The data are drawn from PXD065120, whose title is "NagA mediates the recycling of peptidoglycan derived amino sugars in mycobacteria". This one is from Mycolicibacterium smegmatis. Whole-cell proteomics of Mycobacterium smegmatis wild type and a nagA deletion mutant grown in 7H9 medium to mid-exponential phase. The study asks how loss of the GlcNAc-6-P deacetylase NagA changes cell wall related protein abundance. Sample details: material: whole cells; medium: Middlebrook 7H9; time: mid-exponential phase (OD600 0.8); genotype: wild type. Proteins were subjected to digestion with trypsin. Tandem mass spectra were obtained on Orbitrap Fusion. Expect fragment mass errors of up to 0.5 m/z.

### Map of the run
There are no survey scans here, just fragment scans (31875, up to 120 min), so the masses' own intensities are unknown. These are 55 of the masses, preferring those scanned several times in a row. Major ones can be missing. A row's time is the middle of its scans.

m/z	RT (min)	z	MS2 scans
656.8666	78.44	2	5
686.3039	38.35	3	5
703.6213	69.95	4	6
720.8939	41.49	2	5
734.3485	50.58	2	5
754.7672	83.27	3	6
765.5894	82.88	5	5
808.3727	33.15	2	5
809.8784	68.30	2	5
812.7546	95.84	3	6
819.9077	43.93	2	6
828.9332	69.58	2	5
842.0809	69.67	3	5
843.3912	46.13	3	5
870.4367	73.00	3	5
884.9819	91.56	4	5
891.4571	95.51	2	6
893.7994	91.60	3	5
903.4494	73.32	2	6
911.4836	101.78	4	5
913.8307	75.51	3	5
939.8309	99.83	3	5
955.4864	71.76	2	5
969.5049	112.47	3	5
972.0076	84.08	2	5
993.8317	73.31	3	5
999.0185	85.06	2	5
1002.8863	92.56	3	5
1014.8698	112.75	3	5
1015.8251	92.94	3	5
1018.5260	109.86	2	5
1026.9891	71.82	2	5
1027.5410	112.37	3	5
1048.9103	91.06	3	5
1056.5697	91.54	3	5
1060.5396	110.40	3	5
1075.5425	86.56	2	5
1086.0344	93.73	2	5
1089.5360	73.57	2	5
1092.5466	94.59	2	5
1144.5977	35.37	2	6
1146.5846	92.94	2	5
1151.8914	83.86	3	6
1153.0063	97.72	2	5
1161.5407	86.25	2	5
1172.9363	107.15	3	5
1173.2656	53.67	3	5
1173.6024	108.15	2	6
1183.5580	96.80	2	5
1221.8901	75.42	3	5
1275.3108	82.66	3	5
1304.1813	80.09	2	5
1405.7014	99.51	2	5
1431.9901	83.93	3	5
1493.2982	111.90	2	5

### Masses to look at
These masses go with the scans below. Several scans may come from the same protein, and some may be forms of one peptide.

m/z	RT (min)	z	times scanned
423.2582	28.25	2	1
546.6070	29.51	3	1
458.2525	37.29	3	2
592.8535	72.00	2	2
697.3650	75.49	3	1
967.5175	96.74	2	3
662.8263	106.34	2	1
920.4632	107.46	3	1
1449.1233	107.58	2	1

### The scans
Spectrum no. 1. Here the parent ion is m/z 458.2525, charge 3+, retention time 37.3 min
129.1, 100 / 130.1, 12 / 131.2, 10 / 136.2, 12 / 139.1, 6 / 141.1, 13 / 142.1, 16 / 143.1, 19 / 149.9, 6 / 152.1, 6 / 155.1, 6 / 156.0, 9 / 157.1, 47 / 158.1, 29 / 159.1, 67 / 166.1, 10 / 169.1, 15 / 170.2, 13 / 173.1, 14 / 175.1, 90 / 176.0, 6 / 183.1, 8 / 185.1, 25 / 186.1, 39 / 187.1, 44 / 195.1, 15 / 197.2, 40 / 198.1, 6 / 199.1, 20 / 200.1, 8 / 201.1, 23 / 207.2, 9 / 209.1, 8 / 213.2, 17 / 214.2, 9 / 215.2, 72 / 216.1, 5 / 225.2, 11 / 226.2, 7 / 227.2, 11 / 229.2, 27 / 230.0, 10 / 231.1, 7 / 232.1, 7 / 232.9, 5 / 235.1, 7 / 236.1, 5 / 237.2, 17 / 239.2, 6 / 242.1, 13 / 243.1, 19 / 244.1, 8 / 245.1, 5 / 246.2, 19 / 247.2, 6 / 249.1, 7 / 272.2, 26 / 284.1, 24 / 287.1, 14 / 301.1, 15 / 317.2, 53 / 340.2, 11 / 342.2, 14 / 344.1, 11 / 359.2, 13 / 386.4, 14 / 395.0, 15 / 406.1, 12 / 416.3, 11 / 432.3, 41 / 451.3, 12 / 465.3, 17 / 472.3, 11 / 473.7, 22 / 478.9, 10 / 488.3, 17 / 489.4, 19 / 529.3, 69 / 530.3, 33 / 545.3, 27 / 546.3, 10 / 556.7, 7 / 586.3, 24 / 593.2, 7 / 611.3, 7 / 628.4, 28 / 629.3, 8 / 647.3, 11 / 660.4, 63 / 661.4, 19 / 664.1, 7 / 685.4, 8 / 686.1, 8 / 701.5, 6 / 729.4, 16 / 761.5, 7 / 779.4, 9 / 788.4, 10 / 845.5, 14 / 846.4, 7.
Fragment ions:
157.1  y1-H2O+
159.1  y3++
175.1  y1+
215.2  a2+
229.2  y2-NH3+
243.1  b2+
246.2  y2+
317.2  y3+
395.0  y7++
432.3  y4+
545.3  y5+
546.3  y5+ isotope
660.4  y6+
661.4  y6+ isotope
788.4  y7+
845.5  y8+
846.4  y8+ isotope
Peptide: ELALTGKDIDAAR
Confidence in the match: 0.99
From: Delta3,5-delta2,4-dienoyl-CoA isomerase (MSMEG_6353, A0R5Y0)

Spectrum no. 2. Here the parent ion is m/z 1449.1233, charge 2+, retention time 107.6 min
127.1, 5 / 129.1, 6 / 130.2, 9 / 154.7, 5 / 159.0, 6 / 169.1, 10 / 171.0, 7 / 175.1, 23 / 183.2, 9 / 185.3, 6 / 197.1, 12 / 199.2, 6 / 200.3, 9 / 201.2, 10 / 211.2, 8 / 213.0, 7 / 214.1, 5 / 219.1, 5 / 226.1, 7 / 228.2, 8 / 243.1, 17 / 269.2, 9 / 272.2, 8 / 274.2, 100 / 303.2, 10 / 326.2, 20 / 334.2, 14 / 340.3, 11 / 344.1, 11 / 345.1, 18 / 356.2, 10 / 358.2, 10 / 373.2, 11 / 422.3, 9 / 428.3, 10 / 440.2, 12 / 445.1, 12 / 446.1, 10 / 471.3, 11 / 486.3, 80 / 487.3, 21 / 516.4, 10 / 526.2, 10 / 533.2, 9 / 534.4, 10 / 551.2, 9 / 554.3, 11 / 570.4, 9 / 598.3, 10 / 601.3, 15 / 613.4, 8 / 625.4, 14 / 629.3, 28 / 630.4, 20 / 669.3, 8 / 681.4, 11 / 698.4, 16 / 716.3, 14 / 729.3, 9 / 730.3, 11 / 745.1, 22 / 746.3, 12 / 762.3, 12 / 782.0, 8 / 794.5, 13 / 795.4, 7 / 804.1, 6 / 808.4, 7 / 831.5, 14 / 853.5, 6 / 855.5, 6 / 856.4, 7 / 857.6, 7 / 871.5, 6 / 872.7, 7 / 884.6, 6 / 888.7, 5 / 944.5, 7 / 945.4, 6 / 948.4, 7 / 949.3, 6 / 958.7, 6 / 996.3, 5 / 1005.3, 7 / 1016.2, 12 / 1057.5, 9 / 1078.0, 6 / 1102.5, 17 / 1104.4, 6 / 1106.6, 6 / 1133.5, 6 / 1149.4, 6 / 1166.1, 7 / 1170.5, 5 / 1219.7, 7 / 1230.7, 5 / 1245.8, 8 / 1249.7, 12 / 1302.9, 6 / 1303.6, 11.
Fragment ions:
159.0  imm(W)
175.1  y1+
226.1  b3-NH3+
243.1  b3+
274.2  y2+
486.3  y4+
487.3  y4+ isotope
526.2  b6-H2O+
598.3  b7-NH3+
601.3  y5+
716.3  y6+
762.3  b8+
831.5  y7+
944.5  y8+
948.4  b9+
1102.5  y10+
1249.7  y11+
Peptide: GNAM(ox)GPAFWEEMPDVFGTLDDDPDVR
Confidence in the match: 0.55
Runners-up: GNAMGPAFWEEM(ox)PDVFGTLDDDPDVR, 0.35
From: Delta3,5-delta2,4-dienoyl-CoA isomerase (MSMEG_6353, A0R5Y0)

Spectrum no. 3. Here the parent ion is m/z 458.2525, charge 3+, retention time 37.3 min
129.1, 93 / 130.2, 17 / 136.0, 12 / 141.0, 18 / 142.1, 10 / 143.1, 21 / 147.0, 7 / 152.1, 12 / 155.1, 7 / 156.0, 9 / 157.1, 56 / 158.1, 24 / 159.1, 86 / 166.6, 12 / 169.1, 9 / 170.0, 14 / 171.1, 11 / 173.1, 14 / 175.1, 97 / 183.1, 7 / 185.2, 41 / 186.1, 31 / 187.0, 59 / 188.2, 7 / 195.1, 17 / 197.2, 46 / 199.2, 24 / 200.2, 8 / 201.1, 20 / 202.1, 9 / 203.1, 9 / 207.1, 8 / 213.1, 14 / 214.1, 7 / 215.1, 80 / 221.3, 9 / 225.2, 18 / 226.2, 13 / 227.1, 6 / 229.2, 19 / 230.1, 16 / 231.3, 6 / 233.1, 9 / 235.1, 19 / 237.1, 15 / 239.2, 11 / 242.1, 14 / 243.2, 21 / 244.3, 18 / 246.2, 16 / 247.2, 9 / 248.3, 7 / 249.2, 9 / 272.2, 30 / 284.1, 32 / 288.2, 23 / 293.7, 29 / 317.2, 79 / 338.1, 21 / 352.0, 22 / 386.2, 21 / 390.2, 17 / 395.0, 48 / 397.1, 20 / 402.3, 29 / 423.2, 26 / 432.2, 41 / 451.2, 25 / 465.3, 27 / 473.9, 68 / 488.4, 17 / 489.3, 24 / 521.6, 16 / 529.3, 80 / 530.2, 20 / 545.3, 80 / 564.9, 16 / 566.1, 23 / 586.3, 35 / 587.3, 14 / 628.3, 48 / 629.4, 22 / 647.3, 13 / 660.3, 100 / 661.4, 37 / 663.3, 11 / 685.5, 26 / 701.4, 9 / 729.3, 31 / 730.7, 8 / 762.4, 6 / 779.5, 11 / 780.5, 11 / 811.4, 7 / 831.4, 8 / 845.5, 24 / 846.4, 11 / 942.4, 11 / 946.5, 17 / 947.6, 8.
Same precursor as scan 1 and at about the same time. Shared peaks include scan 1's y1+, y2+, y3+, y4+, y5+, y6+, y7++ and y8+.
Fragment ions:
157.1  y1-H2O+
175.1  y1+
215.1  a2+
225.2  b2-H2O+
229.2  y2-NH3+
243.2  b2+
246.2  y2+
317.2  y3+
395.0  y7++
423.2  y8++
432.2  y4+
473.9  y9++
545.3  y5+
566.1  y11++
660.3  y6+
661.4  y6+ isotope
811.4  b8-NH3+
845.5  y8+
846.4  y8+ isotope
946.5  y9+
947.6  y9+ isotope
Peptide: ELALTGKDIDAAR
Confidence in the match: 0.99
From: Delta3,5-delta2,4-dienoyl-CoA isomerase (MSMEG_6353, A0R5Y0)

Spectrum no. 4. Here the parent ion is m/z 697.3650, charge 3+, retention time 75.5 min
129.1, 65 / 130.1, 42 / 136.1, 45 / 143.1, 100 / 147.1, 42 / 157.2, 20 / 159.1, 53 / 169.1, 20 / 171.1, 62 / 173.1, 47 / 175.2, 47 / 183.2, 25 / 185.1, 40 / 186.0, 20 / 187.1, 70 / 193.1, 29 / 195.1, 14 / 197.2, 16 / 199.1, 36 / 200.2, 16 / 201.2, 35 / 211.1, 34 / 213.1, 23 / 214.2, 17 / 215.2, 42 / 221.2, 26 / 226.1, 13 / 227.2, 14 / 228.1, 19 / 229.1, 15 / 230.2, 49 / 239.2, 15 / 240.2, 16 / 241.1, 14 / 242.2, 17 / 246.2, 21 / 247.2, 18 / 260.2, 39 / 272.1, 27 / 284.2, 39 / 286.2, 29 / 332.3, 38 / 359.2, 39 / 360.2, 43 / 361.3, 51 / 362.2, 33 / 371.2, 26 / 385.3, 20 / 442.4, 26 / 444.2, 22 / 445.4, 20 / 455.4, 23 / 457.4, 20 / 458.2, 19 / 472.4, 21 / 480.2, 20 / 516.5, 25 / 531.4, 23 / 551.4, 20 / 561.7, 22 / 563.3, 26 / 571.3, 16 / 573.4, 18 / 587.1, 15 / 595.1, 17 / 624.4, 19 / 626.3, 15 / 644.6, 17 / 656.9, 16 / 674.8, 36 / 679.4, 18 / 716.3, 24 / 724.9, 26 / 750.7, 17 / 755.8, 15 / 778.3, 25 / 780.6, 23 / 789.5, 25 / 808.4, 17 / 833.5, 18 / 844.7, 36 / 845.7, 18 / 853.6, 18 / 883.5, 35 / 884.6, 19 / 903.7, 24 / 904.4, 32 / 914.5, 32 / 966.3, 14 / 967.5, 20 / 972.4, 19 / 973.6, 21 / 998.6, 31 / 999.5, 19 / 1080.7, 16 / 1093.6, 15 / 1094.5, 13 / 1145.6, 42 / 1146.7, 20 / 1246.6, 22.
Fragment ions:
129.1  y1-H2O+
136.1  imm(Y)
143.1  a2+
147.1  y1+
171.1  b2+
242.2  y2-H2O+
260.2  y2+
284.2  b3+
371.2  y3-NH3+
385.3  b4+
442.4  y7++
551.4  y4+
573.4  y9++
674.8  y11++
724.9  y12++
789.5  y13++
808.4  y6-H2O+
853.6  y14++
883.5  y7+
884.6  y7+ isotope
904.4  y15++
972.4  b17++
998.6  y8+
999.5  y8+ isotope
1145.6  y9+
1146.7  y9+ isotope
1246.6  y10+
Peptide: GLLTQETTTFDGKFYQLK
Confidence in the match: 0.99
From: Luciferase-like protein (MSMEI_6285, I7GFT1)

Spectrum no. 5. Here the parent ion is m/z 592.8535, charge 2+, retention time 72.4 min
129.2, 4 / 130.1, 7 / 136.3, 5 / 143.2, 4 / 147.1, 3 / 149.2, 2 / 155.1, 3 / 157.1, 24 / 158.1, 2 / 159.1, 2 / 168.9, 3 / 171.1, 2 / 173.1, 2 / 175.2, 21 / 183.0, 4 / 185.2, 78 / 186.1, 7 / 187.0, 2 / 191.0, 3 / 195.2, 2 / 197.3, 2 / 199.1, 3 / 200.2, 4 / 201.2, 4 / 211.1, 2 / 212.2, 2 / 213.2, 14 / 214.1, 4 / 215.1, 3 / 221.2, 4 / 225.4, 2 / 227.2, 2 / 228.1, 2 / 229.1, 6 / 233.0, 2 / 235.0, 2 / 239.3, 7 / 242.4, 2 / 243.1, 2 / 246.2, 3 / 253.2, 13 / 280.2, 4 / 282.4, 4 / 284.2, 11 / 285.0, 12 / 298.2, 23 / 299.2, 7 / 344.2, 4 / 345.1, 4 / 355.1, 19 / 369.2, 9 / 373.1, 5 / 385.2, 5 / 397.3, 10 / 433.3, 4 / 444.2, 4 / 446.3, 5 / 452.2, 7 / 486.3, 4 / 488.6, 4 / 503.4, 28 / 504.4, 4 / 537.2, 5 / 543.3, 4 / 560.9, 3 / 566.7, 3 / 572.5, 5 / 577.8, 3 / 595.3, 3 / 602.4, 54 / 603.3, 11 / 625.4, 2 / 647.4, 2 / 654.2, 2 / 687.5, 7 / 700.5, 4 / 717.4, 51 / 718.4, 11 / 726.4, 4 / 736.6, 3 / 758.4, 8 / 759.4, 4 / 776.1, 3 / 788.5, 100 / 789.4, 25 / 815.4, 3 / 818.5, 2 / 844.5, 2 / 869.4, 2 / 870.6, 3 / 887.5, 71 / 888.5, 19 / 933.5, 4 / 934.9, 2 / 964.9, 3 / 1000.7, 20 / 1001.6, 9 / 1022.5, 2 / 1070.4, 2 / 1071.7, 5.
Fragment ions:
157.1  y1-H2O+ or a2+
175.2  y1+
185.2  b2+
246.2  y2+
280.2  b3-H2O+
298.2  b3+
369.2  a4+
397.3  b4+
446.3  y4+
486.3  y5-NH3+
503.4  y5+
504.4  y5+ isotope
602.4  y6+
603.3  y6+ isotope
717.4  y7+
718.4  y7+ isotope
788.5  y8+
789.4  y8+ isotope
887.5  y9+
888.5  y9+ isotope
1000.7  y10+
1001.6  y10+ isotope
1071.7  y11+
Peptide: LAIVADVGSLAR
Confidence in the match: 0.99
From: Delta3,5-delta2,4-dienoyl-CoA isomerase (MSMEG_6353, A0R5Y0)

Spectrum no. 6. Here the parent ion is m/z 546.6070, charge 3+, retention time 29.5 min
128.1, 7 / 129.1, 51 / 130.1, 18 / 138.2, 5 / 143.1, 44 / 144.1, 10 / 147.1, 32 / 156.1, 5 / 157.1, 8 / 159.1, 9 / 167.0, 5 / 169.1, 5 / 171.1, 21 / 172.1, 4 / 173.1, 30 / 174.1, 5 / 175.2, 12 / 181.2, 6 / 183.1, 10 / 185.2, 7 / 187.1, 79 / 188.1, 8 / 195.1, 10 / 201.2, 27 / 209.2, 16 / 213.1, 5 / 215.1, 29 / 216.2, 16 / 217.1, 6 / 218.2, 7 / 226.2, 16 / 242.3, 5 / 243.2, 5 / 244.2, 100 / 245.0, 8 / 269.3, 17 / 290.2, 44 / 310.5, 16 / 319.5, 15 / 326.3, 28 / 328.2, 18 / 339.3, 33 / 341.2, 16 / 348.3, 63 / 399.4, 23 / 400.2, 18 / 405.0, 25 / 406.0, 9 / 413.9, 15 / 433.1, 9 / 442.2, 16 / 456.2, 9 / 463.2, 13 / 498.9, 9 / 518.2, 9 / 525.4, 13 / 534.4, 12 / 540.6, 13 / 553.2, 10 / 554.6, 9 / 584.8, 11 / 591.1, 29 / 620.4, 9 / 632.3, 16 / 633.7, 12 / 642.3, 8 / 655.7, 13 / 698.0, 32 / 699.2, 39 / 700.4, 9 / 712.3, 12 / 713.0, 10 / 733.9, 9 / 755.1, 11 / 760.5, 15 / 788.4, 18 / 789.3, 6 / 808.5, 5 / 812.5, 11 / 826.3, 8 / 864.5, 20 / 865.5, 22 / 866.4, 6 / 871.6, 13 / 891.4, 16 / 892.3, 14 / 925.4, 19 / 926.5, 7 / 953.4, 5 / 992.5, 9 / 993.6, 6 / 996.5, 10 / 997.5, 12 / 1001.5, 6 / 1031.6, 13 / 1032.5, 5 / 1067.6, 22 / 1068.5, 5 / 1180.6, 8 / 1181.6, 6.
Fragment ions:
129.1  y1-H2O+
147.1  y1+
187.1  a2+
215.1  b2+
226.2  y2-H2O+
244.2  y2+
328.2  b3+
341.2  y3-H2O+
584.8  y10++
620.4  y11++
698.0  b13++
712.3  y13++
871.6  y8+
953.4  b9+
1031.6  y9+
1032.5  y9+ isotope
Peptide: DVLAAHC(cam)ADLGRDPK
Confidence in the match: 0.99
From: Luciferase-like protein (MSMEI_6285, I7GFT1)

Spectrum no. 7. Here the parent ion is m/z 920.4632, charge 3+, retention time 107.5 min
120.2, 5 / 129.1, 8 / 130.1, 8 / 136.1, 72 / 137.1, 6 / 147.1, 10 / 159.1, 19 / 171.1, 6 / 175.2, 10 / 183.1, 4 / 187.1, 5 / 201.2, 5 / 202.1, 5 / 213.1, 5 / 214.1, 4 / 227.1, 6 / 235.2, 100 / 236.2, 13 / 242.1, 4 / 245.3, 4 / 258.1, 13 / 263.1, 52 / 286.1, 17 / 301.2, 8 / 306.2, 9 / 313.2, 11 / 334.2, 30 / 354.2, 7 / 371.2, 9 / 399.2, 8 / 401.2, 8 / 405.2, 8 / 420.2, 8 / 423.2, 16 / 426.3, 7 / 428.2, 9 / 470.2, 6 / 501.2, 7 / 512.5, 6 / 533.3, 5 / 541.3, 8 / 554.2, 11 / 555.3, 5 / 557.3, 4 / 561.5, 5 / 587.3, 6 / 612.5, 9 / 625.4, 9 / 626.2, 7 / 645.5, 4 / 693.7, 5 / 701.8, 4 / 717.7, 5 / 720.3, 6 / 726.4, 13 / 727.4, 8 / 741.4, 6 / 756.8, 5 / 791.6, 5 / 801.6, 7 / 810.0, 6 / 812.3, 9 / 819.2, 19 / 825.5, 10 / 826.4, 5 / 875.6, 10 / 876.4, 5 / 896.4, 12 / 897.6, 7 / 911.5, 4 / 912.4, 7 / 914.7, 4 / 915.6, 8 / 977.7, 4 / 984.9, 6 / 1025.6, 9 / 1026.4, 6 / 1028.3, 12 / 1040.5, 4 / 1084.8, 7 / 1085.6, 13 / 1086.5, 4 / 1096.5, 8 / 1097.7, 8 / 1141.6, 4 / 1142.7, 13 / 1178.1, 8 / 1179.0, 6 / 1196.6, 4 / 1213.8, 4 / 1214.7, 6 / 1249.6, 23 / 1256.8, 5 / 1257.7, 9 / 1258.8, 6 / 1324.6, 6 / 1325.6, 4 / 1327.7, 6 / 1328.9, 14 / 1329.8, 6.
Fragment ions:
120.2  imm(F)
129.1  y1-H2O+
130.1  y1-NH3+
136.1  imm(Y)
147.1  y1+
159.1  imm(W)
235.2  a2+
258.1  y2-H2O+
263.1  b2+
306.2  a3+
313.2  y5++
334.2  b3+
423.2  y3+
554.2  y4+
555.3  y4+ isotope
625.4  y5+
726.4  y6+
819.2  y15++
825.5  y7+
826.4  y7+ isotope
875.6  y16++
896.4  y8+
897.6  y8+ isotope
1025.6  y9+
1028.3  y19++
1096.5  y10+
1178.1  y21++
1213.8  y22++
1324.6  y12+
1325.6  y12+ isotope
Peptide: YVAAWNSAFLPSKDLAEAVTAMFEK
Confidence in the match: 0.99
From: Delta3,5-delta2,4-dienoyl-CoA isomerase (MSMEG_6353, A0R5Y0)

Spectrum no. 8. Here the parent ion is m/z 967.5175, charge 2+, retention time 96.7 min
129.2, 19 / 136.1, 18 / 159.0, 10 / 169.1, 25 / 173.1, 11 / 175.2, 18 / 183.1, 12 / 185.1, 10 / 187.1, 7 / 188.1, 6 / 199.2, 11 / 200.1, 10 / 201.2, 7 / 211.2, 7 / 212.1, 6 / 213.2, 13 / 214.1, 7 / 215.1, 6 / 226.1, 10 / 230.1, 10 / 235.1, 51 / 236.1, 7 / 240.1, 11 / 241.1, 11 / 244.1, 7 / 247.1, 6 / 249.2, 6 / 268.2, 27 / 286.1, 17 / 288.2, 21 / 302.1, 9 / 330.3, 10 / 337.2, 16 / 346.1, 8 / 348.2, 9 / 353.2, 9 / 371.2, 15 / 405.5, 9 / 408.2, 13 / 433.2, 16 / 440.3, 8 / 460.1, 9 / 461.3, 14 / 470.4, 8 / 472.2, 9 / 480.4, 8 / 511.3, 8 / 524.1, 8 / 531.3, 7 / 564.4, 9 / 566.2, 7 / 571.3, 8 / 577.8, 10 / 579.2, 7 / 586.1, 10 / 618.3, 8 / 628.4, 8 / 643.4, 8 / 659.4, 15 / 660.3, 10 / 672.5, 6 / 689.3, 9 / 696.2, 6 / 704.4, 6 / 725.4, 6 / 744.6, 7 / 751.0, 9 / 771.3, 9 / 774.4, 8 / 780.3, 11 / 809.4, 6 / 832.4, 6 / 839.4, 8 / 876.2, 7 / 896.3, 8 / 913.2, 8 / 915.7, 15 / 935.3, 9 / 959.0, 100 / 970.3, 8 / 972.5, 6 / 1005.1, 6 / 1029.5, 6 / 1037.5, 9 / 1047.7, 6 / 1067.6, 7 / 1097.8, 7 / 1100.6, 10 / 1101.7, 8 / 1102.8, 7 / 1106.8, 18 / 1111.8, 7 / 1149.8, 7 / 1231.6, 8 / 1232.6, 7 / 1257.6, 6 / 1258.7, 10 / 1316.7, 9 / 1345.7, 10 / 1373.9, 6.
Fragment ions:
175.2  y1+
235.1  b2+
288.2  b3-H2O+
346.1  y3+
433.2  y4+
571.3  b6-H2O+
659.4  y6+
774.4  y7+
1047.7  b11+
1100.6  y11+
1101.7  y11+ isotope
1231.6  y12+
1232.6  y12+ isotope
1257.6  b13-H2O+
1258.7  b13-NH3+
1345.7  y13+
Peptide: HPAVLANMAAALDIISNGR
Confidence in the match: 0.99
From: Luciferase-like protein (MSMEI_6285, I7GFT1)

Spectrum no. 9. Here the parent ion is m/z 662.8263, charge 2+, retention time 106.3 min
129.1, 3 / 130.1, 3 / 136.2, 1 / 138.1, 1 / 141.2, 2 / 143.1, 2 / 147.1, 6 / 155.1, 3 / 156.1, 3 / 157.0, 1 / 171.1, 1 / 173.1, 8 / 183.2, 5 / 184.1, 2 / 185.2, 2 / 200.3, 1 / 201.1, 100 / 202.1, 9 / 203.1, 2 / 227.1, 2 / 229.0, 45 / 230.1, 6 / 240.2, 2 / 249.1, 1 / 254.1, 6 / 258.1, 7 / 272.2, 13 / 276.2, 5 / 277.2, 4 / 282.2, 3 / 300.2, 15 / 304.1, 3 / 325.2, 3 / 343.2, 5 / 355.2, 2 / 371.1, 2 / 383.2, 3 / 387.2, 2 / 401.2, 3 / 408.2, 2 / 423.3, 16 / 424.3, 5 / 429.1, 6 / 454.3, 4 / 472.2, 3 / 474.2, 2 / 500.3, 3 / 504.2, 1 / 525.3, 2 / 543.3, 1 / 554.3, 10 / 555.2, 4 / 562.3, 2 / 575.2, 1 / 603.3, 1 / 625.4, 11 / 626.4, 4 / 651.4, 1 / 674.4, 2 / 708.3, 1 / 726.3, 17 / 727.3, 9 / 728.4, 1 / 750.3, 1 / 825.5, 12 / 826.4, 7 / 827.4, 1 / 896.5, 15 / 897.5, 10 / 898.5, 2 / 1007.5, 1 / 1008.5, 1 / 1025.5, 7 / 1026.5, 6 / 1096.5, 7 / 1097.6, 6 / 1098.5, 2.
Compared with scan 7, this peptide measures about 1434.73 Da lighter. The peaks in common include that scan's y3+, y4+, y5+, y6+, y7+, y8+, y9+ and y10+.
Fragment ions:
129.1  y1-H2O+
147.1  y1+
201.1  a2+
229.0  b2+
258.1  y2-H2O+
272.2  a3+
276.2  y2+
282.2  b3-H2O+
300.2  b3+
401.2  a4+
423.3  y3+
424.3  y3+ isotope
429.1  b4+
472.2  a5+
500.3  b5+
554.3  y4+
555.2  y4+ isotope
625.4  y5+
626.4  y5+ isotope
726.3  y6+
727.3  y6+ isotope
825.5  y7+
826.4  y7+ isotope
896.5  y8+
897.5  y8+ isotope
1025.5  y9+
1096.5  y10+
1097.6  y10+ isotope
Peptide: DLAEAVTAMFEK
Confidence in the match: 0.99
From: Delta3,5-delta2,4-dienoyl-CoA isomerase (MSMEG_6353, A0R5Y0)

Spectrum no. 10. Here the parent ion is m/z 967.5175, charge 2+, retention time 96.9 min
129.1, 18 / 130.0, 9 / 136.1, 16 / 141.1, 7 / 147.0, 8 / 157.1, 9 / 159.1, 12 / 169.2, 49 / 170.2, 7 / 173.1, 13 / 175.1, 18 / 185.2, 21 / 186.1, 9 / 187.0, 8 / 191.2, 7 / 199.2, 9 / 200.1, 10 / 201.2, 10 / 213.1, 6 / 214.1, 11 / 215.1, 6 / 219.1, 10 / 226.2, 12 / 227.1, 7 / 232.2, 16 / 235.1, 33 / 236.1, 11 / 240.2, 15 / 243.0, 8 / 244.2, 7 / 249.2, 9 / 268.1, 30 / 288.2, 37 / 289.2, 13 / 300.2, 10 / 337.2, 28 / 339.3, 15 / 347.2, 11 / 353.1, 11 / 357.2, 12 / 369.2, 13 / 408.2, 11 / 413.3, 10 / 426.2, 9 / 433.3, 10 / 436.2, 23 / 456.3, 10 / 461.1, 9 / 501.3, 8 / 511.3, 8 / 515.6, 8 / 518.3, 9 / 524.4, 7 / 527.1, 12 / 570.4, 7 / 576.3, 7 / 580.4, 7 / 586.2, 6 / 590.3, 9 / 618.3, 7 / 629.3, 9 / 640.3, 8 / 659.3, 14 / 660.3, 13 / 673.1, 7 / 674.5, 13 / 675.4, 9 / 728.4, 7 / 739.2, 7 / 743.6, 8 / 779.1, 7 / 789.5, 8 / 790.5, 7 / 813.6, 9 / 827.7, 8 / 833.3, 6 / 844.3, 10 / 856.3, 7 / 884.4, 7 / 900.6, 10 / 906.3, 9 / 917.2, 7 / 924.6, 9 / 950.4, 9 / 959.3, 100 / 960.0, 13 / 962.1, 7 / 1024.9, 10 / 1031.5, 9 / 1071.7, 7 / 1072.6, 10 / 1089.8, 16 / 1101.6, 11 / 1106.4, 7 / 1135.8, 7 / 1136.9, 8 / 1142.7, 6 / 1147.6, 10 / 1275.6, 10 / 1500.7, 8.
The same precursor as scan 8 and at about the same time. Recurring here: scan 8's b2+, y1+, y4+ and y6+.
Fragment ions:
157.1  y1-H2O+
175.1  y1+
214.1  y2-H2O+
232.2  y2+
235.1  b2+
288.2  b3-H2O+
433.3  y4+
518.3  b5+
524.4  b11++
659.3  y6+
1142.7  b12-H2O+
1275.6  b13+
Peptide: HPAVLANMAAALDIISNGR
Confidence in the match: 0.99
From: Luciferase-like protein (MSMEI_6285, I7GFT1)

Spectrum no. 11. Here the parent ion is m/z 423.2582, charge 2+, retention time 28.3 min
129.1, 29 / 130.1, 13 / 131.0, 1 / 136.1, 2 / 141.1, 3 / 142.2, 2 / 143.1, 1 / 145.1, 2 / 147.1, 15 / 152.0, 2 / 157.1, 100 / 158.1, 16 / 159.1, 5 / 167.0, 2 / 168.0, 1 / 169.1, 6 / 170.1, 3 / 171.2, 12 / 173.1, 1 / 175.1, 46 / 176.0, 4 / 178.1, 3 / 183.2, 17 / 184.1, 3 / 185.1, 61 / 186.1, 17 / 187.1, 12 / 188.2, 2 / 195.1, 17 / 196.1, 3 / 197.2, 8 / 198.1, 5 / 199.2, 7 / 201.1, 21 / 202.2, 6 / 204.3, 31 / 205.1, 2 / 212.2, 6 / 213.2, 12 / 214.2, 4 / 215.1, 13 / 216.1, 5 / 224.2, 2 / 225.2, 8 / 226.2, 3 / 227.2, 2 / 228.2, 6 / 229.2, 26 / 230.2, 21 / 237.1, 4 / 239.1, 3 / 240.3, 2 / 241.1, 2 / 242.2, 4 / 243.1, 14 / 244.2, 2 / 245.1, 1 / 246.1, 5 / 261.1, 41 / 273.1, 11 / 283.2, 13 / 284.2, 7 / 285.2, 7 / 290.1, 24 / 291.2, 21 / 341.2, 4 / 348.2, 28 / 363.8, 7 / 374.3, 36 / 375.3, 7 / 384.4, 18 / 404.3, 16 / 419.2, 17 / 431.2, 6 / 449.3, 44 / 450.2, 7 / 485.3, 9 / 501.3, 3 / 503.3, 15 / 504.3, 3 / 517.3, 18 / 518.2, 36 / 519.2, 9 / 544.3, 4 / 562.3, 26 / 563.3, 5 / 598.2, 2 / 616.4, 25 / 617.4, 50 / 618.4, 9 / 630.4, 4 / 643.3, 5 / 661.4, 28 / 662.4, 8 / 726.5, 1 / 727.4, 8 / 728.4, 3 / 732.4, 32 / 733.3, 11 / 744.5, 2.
Fragment ions:
129.1  y1-H2O+
147.1  y1+
157.1  a2+
185.1  b2+
204.3  y2+
284.2  b3+
291.2  y3+
348.2  y4+
431.2  y5-H2O+
449.3  y5+
450.2  y5+ isotope
544.3  y6-H2O+
562.3  y6+
563.3  y6+ isotope
643.3  y7-H2O+
661.4  y7+
662.4  y7+ isotope
Peptide: AIVLTGSGK
Confidence in the match: 0.99
From: Delta3,5-delta2,4-dienoyl-CoA isomerase (MSMEG_6353, A0R5Y0)

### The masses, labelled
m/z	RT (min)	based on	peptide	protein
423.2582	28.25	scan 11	AIVLTGSGK	Delta3,5-delta2,4-dienoyl-CoA isomerase (A0R5Y0)
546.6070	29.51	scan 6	DVLAAHC(cam)ADLGRDPK	Luciferase-like protein (I7GFT1)
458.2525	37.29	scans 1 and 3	ELALTGKDIDAAR	Delta3,5-delta2,4-dienoyl-CoA isomerase (A0R5Y0)
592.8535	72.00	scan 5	LAIVADVGSLAR	Delta3,5-delta2,4-dienoyl-CoA isomerase (A0R5Y0)
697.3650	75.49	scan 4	GLLTQETTTFDGKFYQLK	Luciferase-like protein (I7GFT1)
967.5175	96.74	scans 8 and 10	HPAVLANMAAALDIISNGR	Luciferase-like protein (I7GFT1)
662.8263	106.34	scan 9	DLAEAVTAMFEK	Delta3,5-delta2,4-dienoyl-CoA isomerase (A0R5Y0)
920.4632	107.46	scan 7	YVAAWNSAFLPSKDLAEAVTAMFEK	Delta3,5-delta2,4-dienoyl-CoA isomerase (A0R5Y0)
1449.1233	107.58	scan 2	GNAM(ox)GPAFWEEMPDVFGTLDDDPDVR (site uncertain)	Delta3,5-delta2,4-dienoyl-CoA isomerase (A0R5Y0)

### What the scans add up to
- Scans 1, 2, 3, 5, 7, 9 and 11: 6 peptides of Delta3,5-delta2,4-dienoyl-CoA isomerase (MSMEG_6353, A0R5Y0). These scans cover residues 27-61, 147-158, 170-182 and 239-263 of its 271 residues.
- Scans 4, 6, 8 and 10: 3 peptides of Luciferase-like protein (MSMEI_6285, I7GFT1). These scans cover residues 109-127, 167-184 and 236-250 of its 313 residues.